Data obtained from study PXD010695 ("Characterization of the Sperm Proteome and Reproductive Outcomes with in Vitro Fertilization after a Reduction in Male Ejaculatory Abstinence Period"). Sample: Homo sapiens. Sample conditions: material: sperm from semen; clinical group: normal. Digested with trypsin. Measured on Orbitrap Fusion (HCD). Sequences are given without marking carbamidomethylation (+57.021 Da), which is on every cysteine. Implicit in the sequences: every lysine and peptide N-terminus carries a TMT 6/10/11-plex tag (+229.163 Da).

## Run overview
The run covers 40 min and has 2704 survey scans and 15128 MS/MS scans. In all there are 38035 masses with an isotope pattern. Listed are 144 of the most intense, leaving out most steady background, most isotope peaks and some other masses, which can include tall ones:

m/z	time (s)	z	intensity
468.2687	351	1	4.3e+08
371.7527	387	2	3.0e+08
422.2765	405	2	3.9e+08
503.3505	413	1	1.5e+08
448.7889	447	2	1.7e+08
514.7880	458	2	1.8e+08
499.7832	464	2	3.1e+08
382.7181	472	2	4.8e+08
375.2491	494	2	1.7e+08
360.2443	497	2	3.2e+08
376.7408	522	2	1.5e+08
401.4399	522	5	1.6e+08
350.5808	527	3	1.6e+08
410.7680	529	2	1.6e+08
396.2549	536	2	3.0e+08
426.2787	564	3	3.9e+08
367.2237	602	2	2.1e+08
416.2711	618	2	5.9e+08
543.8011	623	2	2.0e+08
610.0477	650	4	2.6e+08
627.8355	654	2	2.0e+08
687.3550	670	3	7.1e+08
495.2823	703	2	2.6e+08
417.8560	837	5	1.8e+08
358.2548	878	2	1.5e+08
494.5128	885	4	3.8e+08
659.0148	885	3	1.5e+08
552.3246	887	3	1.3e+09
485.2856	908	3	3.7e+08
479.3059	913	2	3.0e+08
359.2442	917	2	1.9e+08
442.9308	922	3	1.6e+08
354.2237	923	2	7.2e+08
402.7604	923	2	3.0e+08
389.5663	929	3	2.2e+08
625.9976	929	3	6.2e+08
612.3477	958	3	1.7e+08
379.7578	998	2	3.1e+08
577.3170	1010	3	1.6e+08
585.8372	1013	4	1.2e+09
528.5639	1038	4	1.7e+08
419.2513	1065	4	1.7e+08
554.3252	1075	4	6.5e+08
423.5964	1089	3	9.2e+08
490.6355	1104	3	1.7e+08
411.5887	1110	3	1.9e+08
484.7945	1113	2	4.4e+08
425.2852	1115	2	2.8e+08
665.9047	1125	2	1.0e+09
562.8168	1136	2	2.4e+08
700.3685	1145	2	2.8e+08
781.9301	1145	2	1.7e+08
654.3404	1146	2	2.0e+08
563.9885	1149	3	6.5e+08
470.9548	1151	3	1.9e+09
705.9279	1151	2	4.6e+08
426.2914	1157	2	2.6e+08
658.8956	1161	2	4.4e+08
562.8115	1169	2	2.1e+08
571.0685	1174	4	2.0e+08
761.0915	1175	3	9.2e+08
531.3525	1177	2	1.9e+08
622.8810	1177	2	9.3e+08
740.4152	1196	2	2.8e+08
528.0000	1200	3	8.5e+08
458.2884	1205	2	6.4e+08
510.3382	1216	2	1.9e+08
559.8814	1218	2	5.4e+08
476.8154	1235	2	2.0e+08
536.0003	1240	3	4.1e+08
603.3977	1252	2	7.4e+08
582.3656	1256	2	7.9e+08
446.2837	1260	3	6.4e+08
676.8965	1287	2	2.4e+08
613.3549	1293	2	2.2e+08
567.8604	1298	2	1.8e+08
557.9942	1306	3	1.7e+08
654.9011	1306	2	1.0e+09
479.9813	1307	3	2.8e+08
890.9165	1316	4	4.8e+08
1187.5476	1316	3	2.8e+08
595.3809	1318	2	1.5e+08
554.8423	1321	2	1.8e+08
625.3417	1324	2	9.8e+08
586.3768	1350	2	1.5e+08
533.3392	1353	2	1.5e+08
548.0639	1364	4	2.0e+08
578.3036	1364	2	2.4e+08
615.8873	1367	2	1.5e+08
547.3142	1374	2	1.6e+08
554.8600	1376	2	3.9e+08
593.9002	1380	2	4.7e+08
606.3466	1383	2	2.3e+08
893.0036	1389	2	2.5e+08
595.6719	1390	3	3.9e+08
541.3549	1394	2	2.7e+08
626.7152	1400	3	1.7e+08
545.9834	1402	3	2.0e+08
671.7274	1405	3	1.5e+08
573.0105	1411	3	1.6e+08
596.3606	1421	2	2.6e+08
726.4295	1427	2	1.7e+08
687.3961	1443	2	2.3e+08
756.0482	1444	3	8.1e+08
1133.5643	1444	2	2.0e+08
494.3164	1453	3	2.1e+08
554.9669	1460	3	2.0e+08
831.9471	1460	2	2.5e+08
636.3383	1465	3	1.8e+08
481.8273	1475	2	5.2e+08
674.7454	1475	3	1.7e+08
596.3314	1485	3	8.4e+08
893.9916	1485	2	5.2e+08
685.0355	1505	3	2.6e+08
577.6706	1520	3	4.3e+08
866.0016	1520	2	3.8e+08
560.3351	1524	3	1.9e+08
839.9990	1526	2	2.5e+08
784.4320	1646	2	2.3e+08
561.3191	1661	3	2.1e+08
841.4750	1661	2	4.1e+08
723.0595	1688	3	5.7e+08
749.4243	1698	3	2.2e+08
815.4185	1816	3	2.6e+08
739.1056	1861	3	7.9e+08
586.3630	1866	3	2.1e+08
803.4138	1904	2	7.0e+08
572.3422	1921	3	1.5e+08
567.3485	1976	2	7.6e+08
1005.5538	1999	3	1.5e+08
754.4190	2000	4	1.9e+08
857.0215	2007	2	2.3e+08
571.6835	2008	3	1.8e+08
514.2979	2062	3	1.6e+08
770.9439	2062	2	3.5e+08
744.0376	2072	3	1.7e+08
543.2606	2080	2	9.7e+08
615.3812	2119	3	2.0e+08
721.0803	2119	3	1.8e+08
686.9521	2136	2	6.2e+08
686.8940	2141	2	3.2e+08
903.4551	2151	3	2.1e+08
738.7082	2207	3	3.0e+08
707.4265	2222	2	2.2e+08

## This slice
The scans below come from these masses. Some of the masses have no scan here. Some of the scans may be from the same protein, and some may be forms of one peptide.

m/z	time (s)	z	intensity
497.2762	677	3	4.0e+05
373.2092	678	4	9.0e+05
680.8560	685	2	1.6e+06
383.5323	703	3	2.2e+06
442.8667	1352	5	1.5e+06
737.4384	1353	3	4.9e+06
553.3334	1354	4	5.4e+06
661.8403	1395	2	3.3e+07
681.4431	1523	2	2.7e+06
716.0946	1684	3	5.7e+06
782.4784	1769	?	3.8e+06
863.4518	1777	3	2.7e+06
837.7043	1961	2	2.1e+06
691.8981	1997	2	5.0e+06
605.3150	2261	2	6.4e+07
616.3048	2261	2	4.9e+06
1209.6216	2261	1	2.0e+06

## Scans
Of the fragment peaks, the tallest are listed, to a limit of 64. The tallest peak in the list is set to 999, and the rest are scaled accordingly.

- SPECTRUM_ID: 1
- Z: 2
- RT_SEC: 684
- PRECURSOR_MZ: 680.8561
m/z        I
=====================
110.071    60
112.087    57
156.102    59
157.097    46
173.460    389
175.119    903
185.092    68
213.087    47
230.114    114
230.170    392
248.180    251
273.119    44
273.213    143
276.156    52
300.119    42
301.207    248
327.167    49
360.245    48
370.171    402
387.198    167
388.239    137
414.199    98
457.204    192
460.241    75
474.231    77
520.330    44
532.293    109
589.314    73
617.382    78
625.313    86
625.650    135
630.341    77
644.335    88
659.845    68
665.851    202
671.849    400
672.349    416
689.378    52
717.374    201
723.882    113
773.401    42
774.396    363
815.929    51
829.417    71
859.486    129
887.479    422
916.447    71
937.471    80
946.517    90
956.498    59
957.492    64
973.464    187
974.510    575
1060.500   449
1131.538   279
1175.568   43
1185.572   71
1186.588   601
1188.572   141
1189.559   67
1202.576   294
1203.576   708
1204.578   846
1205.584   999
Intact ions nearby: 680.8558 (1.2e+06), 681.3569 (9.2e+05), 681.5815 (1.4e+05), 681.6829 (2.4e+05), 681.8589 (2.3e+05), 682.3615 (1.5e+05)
Fragment ions: 175.119: y1 +R; 387.198: y3 +PD; 474.231: y4 +S; 644.335: y6 +GL; 829.417: y8 +GQ; 916.447: y9 +S; 973.464: y10 +G; 1060.500: y11 +S; 301.207: b1 +A; 388.239: b2 +S; 532.293: b4 +GS; 589.314: b5 +G; 717.374: b6 +Q; 774.396: b7 +G; 887.479: b8 +L; 974.510: b9 +S; 1186.588: b11 +PD; 273.119: y2-17; 370.171: y3-17; 457.204: y4-17; 956.498: b9-18; 957.492: b9-17; 273.213: a1; 360.245: a2; 689.378: a6; 859.486: a8; 946.517: a9; 671.849: p-18^2; 157.097: SP-28 internal; 185.092: SP internal; 213.087: PD internal; 300.119: SPD internal; 112.087: immonium R-17; 230.170: cleaved tag; 672.349: p-18^2 13C
Likeliest peptide: ASGSGQGLSPDR [0.99]
Protein: Radial spoke head protein 9 homolog (RSPH9, Q9H1X1)

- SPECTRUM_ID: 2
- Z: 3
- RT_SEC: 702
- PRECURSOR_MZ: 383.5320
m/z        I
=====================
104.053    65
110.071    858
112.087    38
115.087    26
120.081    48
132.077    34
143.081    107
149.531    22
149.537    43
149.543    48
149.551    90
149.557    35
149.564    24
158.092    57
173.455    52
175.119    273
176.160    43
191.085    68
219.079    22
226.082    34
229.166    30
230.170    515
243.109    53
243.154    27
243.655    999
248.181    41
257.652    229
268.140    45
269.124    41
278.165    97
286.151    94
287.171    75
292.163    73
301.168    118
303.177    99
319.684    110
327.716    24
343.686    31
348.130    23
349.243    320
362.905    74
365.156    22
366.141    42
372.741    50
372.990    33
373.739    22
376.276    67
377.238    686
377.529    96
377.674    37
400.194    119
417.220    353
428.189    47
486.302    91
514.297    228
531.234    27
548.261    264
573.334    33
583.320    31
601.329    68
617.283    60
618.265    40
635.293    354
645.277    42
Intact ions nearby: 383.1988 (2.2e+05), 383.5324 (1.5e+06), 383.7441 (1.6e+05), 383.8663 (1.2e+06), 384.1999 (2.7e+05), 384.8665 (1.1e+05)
Fragment ions: 175.119: y1 +R; 303.177: y2 +Q; 417.220: y3 +N; 548.261: y4 +M; 635.293: y5 +S; 377.238: b1 +F; 514.297: b2 +H; 257.652: b2^2; 601.329: b3 +S; 301.168: b3^2; 158.092: y1-17; 286.151: y2-17; 400.194: y3-17; 531.234: y4-17; 617.283: y5-18; 618.265: y5-17; 377.674: y6-18^2; 583.320: b3-18; 292.163: b3-18^2; 349.243: a1; 486.302: a2; 573.334: a3; 377.529: p-18^3; 191.085: SM-28 internal; 219.079: SM internal; 243.109: NQ internal; 104.053: immonium M; 110.071: immonium H; 112.087: immonium R-17; 120.081: immonium F; 230.170: cleaved tag
Likeliest peptide: FHSMNQR [0.99]
Protein: Epidermal growth factor receptor kinase substrate 8-like protein 2 (EPS8L2, Q9H6S3)

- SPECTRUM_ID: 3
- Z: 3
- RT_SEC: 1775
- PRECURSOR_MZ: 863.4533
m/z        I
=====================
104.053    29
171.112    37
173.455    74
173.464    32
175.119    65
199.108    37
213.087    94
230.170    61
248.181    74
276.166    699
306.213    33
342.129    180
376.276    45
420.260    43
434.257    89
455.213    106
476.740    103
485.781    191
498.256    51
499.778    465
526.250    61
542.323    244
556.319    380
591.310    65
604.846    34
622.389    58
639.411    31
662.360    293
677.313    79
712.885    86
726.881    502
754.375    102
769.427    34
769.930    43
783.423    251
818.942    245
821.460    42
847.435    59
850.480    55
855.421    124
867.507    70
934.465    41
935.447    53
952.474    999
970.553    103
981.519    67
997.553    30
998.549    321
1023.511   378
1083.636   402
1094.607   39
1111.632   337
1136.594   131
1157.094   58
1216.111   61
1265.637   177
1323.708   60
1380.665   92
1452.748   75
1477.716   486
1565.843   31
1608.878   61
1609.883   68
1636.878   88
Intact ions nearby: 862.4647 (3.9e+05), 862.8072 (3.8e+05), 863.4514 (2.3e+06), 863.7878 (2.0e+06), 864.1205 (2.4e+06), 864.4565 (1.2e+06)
Fragment ions: 175.119: y1 +R; 276.166: y2 +T; 591.310: y5 +SLD; 754.375: y6 +Y; 855.421: y7 +T; 952.474: y8 +P; 476.740: y8^2; 1023.511: y9 +A; 1136.594: y10 +L; 1265.637: y11 +E; 1380.665: y12 +D; 1477.716: y13 +P; 639.411: b4; 867.507: b6 +PM; 434.257: b6^2; 998.549: b7 +M; 499.778: b7^2; 1111.632: b8 +I; 556.319: b8^2; 604.846: b9^2 +P; 1323.708: b10 +D; 662.360: b10^2; 1452.748: b11 +E; 726.881: b11^2; 1565.843: b12 +L; 783.423: b12^2; 1636.878: b13 +A; 818.942: b13^2; 1157.094: b19^2; 934.465: y8-18; 935.447: y8-17; 622.389: b4-17; 850.480: b6-17; 981.519: b7-17; 1094.607: b8-17; 970.553: a7; 1083.636: a8; 1608.878: a13; 171.112: PT-28 internal; 199.108: PT internal; 213.087: PD internal; 342.129: PDE internal; 455.213: IPDE internal; 526.250: PDELA internal; 677.313: PTYSLD internal; 104.053: immonium M; 230.170: cleaved tag; 1609.883: a13 13C
Likeliest peptide: GRPVPMMIPDELAPTYSLDTR [0.99]
Protein: Echinoderm microtubule-associated protein-like 2 (EML2, O95834)

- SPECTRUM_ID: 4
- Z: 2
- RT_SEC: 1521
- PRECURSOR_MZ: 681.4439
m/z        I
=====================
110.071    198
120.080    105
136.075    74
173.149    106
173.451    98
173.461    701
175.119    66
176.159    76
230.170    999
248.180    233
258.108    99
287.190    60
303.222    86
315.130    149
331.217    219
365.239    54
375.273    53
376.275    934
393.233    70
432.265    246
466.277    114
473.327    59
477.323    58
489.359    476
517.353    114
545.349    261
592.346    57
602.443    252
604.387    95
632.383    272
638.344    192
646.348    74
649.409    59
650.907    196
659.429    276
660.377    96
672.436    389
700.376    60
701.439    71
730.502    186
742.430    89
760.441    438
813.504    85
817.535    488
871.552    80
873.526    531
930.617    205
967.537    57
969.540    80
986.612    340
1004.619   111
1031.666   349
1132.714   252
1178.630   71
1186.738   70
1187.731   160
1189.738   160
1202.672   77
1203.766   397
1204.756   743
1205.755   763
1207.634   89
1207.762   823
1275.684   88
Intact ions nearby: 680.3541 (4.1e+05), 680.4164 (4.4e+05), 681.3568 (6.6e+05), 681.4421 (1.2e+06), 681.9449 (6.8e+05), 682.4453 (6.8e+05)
Fragment ions: 376.275: y1 +K; 489.359: y2 +I; 602.443: y3 +I; 730.502: y4 +Q; 817.535: y5 +S; 930.617: y6 +L; 1031.666: y7 +T; 331.217: b1 +T; 432.265: b2 +T; 545.349: b3 +L; 632.383: b4 +S; 760.441: b5 +Q; 873.526: b6 +I; 986.612: b7 +I; 742.430: b5-18; 303.222: a1; 517.353: a3; 604.387: a4; 672.436: p-18^2; 230.170: cleaved tag
Likeliest peptide: TTLSQIIK [0.99]
Protein: Cation channel sperm-associated targeting subunit tau (C2CD6, Q53TS8)

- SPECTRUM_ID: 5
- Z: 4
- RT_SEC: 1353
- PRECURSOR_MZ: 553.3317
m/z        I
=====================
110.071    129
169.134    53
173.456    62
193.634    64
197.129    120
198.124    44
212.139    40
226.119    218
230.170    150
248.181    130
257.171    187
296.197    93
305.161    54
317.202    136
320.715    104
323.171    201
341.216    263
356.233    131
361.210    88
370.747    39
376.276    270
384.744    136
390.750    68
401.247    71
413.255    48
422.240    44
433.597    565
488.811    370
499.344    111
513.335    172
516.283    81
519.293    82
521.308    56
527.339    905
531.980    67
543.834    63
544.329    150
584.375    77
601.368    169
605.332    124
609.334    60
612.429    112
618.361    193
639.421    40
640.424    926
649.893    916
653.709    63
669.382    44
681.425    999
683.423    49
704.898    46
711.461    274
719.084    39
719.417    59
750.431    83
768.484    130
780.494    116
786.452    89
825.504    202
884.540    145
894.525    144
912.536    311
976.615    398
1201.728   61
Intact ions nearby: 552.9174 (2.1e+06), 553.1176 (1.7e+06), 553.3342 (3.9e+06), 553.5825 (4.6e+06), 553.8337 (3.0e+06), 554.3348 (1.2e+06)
Fragment ions: 376.276: y1 +K; 513.335: y2 +H; 257.171: y2^2; 584.375: y3 +A; 681.425: y4 +P; 341.216: y4^2; 780.494: y5 +V; 390.750: y5^2; 976.615: y7 +PV; 488.811: y7^2; 1201.728: y9 +PQ; 601.368: y9^2; 401.247: y9^3; 649.893: y10^2 +P; 433.597: y10^3; 750.431: y13^2 +GGS; 317.202: b1 +S; 527.339: b3 +PL; 640.424: b4 +L; 711.461: b5 +A; 768.484: b6 +G; 825.504: b7 +G; 912.536: b8 +S; 544.329: y8-17^2; 894.525: b8-18; 499.344: a3; 612.429: a4; 884.540: a8; 169.134: PV-28 internal; 197.129: PV internal; 198.124: PQ-28 internal; 226.119: PQ internal; 296.197: PVV internal; 323.171: PPQ internal; 422.240: PQPV internal; 519.293: PPQPV internal; 521.308: PQPVV internal; 618.361: PPQPVV internal; 110.071: immonium H; 230.170: cleaved tag
Likeliest peptide: SPLLAGGSPPQPVVPAHK [0.99]
Protein: Nucleoporin NUP35 (NUP35, Q8NFH5)

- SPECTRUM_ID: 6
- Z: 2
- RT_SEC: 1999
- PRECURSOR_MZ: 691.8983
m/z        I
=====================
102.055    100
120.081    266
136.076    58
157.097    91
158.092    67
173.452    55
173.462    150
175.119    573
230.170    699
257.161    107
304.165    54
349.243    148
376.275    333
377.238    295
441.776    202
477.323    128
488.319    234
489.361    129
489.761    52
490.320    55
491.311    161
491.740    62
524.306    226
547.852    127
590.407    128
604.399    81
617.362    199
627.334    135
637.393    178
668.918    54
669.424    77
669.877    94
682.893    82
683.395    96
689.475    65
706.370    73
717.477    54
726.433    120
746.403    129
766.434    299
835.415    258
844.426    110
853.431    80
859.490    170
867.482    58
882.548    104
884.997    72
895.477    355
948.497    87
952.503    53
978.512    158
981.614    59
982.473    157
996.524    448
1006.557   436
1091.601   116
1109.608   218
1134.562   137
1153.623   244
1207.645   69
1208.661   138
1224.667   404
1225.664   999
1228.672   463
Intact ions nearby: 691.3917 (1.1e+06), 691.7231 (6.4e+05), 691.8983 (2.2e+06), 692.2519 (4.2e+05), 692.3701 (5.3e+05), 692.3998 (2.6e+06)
Fragment ions: 175.119: y1 +R; 488.319: y4 +TLV; 617.362: y5 +E; 746.403: y6 +E; 859.490: y7 +L; 1006.557: y8 +F; 377.238: b1 +F; 524.306: b2 +F; 637.393: b3 +L; 766.434: b4 +E; 895.477: b5 +E; 996.524: b6 +T; 1109.608: b7 +L; 158.092: y1-17; 257.161: y2-17; 978.512: b6-18; 1091.601: b7-18; 349.243: a1; 867.482: a5; 682.893: p-18^2; 102.055: immonium E; 120.081: immonium F; 230.170: cleaved tag; 683.395: p-18^2 13C
Likeliest peptide: FFLEETLVR [0.99]
Protein: Opioid growth factor receptor (OGFR, Q9NZT2)
Looks chimeric with: SFYPEEVSSMVLTK (3+, m/z 692.38): 376.275: y1; 477.323: y2; 590.407: y3; 627.334: b3; 689.475: y4; 853.431: b5; 982.473: b6

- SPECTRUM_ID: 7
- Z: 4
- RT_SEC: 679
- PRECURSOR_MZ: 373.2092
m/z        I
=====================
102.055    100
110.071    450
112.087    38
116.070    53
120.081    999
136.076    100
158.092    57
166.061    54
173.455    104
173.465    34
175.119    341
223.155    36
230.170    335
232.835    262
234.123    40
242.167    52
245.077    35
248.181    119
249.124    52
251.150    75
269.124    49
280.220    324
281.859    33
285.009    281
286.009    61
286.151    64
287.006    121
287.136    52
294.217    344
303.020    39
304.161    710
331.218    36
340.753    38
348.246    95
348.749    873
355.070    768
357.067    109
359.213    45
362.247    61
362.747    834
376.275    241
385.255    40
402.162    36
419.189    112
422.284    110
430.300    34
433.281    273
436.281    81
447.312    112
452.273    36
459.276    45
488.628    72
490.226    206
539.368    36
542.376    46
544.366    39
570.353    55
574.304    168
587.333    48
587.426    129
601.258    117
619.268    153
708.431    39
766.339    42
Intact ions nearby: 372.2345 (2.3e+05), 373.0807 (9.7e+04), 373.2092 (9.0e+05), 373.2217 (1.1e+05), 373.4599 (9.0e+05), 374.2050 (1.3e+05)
Fragment ions: 175.119: y1 +R; 304.161: y2 +E; 419.189: y3 +D; 490.226: y4 +A; 619.268: y5 +E; 766.339: y6 +F; 587.426: b1 +K; 294.217: b1^2; 362.747: b2^2 +H; 242.167: b2^3; 436.281: b3^2 +F; 158.092: y1-17; 286.151: y2-18; 287.136: y2-17; 402.162: y3-17; 601.258: y5-18; 245.077: DE internal; 102.055: immonium E; 110.071: immonium H; 112.087: immonium R-17; 120.081: immonium F; 230.170: cleaved tag
Likeliest peptide: KHFEADER [0.99]
Protein: Cation channel sperm-associated targeting subunit tau (C2CD6, Q53TS8)

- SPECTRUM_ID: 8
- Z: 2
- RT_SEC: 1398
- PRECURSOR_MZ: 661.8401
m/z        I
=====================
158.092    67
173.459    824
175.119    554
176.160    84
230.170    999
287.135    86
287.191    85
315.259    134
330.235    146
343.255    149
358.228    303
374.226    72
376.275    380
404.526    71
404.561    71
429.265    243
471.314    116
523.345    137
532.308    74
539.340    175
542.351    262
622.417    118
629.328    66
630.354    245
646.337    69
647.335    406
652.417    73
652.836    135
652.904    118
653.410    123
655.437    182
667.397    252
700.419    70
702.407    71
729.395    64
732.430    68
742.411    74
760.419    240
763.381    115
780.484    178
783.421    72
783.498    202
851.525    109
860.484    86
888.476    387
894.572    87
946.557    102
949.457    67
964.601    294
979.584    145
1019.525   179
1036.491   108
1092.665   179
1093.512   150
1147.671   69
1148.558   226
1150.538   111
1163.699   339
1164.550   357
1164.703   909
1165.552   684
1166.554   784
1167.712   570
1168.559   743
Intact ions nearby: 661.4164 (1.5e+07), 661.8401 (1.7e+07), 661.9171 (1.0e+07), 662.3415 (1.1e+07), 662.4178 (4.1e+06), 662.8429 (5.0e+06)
Fragment ions: 175.119: y1 +R; 763.381: y6; 949.457: y7 +W; 1036.491: y8 +S; 287.191: b1 +G; 374.226: b2 +S; 647.335: b4 +WS; 760.419: b5 +I; 888.476: b6 +Q; 1019.525: b7 +M; 1148.558: b8 +E; 158.092: y1-17; 287.135: y2-17; 629.328: b4-18; 742.411: b5-18; 532.308: a3; 860.484: a6; 652.836: p-18^2; 230.170: cleaved tag
Likeliest peptide: GSWSIQMER [0.99]
Protein: Radial spoke head protein 9 homolog (RSPH9, Q9H1X1)
Looks chimeric with: QALLQYK (2+, m/z 661.42): 376.275: y1; 429.265: b2; 539.340: y2; 542.351: b3; 655.437: b4; 667.397: y3; 780.484: y4; 783.498: b5; 946.557: b6; 964.601: y6

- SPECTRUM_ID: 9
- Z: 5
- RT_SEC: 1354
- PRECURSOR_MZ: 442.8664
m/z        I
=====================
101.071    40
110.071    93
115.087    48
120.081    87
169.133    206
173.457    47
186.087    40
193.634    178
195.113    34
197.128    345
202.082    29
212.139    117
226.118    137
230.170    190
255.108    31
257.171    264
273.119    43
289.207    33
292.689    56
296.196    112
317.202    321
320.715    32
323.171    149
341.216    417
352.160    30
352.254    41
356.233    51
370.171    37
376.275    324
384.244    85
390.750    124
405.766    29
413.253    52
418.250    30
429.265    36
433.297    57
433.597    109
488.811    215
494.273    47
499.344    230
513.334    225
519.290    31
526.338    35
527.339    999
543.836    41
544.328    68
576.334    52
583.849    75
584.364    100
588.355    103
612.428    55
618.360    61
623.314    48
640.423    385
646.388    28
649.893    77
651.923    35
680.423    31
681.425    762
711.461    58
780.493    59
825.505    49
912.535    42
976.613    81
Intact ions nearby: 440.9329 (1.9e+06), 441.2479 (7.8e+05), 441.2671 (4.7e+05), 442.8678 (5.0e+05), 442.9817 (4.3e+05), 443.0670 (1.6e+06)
The same neutral mass as scan 5, at another charge and at about the same time. The peaks in common include scan 5's y4, y4^2, y5, y5^2, y7, y7^2, y10^2 and y10^3.
Fragment ions: 376.275: y1 +K; 513.334: y2 +H; 257.171: y2^2; 292.689: y3^2 +A; 681.425: y4 +P; 341.216: y4^2; 780.493: y5 +V; 390.750: y5^2; 976.613: y7 +PV; 488.811: y7^2; 649.893: y10^2 +PPQ; 433.597: y10^3; 317.202: b1 +S; 527.339: b3 +PL; 640.423: b4 +L; 711.461: b5 +A; 825.505: b7 +GG; 912.535: b8 +S; 544.328: y8-17^2; 289.207: a1; 499.344: a3; 612.428: a4; 169.133: PV-28 internal; 186.087: AGG internal; 195.113: PP internal; 197.128: PV internal; 202.082: GGS internal; 226.118: PQ internal; 273.119: AGGS internal; 296.196: PVV internal; 323.171: PPQ internal; 519.290: PPQPV internal; 618.360: PPQPVV internal; 101.071: immonium Q; 110.071: immonium H; 230.170: cleaved tag
Likeliest peptide: SPLLAGGSPPQPVVPAHK [0.99]
Protein: Nucleoporin NUP35 (NUP35, Q8NFH5)

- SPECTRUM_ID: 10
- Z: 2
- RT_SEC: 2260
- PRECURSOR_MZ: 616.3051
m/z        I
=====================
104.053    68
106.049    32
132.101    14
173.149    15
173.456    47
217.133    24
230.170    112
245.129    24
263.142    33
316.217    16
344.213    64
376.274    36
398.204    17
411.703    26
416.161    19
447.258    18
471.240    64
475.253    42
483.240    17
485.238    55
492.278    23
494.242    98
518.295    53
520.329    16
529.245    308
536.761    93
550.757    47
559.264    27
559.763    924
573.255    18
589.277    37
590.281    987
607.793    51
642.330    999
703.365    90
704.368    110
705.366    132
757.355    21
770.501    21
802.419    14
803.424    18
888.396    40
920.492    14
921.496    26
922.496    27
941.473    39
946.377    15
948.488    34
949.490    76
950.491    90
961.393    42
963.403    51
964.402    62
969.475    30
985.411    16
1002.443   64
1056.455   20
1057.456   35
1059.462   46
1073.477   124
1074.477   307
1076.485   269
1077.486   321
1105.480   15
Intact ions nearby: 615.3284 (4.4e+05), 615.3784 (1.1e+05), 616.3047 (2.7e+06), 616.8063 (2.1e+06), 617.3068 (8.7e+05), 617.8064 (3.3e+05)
Fragment ions: nothing assigned
Likeliest peptide: not identified

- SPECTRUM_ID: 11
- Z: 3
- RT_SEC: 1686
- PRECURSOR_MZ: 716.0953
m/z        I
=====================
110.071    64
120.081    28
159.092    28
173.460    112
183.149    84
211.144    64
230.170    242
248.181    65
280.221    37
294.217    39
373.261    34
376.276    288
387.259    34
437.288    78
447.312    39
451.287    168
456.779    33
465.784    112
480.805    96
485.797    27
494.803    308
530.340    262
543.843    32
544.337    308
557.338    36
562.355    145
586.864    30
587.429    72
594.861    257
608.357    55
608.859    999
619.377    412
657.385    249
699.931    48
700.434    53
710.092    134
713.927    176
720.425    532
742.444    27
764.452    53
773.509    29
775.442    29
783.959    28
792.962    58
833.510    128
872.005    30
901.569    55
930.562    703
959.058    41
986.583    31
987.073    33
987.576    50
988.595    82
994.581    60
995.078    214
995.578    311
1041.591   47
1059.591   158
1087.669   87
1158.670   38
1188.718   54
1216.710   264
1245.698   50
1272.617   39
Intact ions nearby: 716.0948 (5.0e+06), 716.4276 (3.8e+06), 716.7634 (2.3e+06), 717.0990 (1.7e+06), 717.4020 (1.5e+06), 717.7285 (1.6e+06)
Fragment ions: 376.276: y1 +K; 562.355: y2 +W; 619.377: y3 +G; 720.425: y4 +T; 833.510: y5 +L; 930.562: y6 +P; 465.784: y6^2; 1158.670: y8 +VE; 1245.698: y9 +S; 587.429: b1 +K; 294.217: b1^2; 773.509: b2 +W; 387.259: b2^2; 901.569: b3 +Q; 451.287: b3^2; 988.595: b4 +S; 494.803: b4^2; 1087.669: b5 +V; 544.337: b5^2; 1216.710: b6 +E; 608.859: b6^2; 657.385: b7^2 +P; 713.927: b8^2 +L; 764.452: b9^2 +T; 792.962: b10^2 +G; 456.779: y6-18^2; 1041.591: y7-18; 485.797: b4-18^2; 783.959: b10-18^2; 1188.718: a6; 710.092: p-18^3; 183.149: PL-28 internal; 211.144: PL internal; 159.092: immonium W; 230.170: cleaved tag
Likeliest peptide: KWQSVEPLTGWK [0.99]
Protein: Thioredoxin-related transmembrane protein 4 (TMX4, Q9H1E5)

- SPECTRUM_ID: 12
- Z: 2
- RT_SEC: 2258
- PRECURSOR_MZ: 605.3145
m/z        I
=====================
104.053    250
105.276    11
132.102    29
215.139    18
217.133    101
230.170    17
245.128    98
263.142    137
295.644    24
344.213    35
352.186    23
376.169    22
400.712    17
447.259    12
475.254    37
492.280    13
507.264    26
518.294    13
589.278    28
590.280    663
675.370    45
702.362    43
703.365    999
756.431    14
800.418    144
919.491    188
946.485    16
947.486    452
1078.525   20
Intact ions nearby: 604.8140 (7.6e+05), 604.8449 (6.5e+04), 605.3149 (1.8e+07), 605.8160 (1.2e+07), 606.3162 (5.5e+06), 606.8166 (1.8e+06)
Fragment ions: 132.102: y1 +L; 263.142: y2 +M; 507.264: y4 +PF; 344.213: b1 +N; 475.254: b2 +M; 590.280: b3 +D; 703.365: b4 +L; 800.418: b5 +P; 947.486: b6 +F; 1078.525: b7 +M; 447.259: a2; 675.370: a4; 919.491: a6; 217.133: PF-28 internal; 245.128: PF internal; 376.169: PFM internal; 104.053: immonium M; 230.170: cleaved tag
Likeliest peptide: NMDLPFML [0.99]
Protein: Radial spoke head protein 9 homolog (RSPH9, Q9H1X1)

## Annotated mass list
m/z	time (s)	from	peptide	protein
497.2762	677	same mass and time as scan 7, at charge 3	KHFEADER	C2CD6
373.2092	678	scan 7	KHFEADER	C2CD6
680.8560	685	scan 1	ASGSGQGLSPDR	RSPH9
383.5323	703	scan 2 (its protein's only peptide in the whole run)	FHSMNQR	EPS8L2 (rests on one peptide)
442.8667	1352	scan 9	SPLLAGGSPPQPVVPAHK	NUP35
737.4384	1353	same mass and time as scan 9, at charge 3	SPLLAGGSPPQPVVPAHK	NUP35
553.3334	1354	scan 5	SPLLAGGSPPQPVVPAHK	NUP35
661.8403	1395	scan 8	GSWSIQMER	RSPH9
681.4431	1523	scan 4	TTLSQIIK	C2CD6
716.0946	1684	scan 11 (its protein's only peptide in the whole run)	KWQSVEPLTGWK	TMX4 (rests on one peptide)
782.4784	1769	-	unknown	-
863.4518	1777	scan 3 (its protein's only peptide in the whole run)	GRPVPMMIPDELAPTYSLDTR	EML2 (rests on one peptide)
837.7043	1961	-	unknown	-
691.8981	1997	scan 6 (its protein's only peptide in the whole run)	FFLEETLVR	OGFR (rests on one peptide)
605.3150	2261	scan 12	NMDLPFML	RSPH9
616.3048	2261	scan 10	unknown	-
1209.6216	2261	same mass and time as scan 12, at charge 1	NMDLPFML	RSPH9

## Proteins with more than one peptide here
- Scans 1, 8 and 12: 3 peptides of Radial spoke head protein 9 homolog (RSPH9, Q9H1X1). These scans cover residues 13-24, 224-232 and 269-276 of its 276 residues.
- Scans 4 and 7: 2 peptides of Cation channel sperm-associated targeting subunit tau (C2CD6, Q53TS8). These scans cover residues 746-753 and 823-830 of its 1820 residues.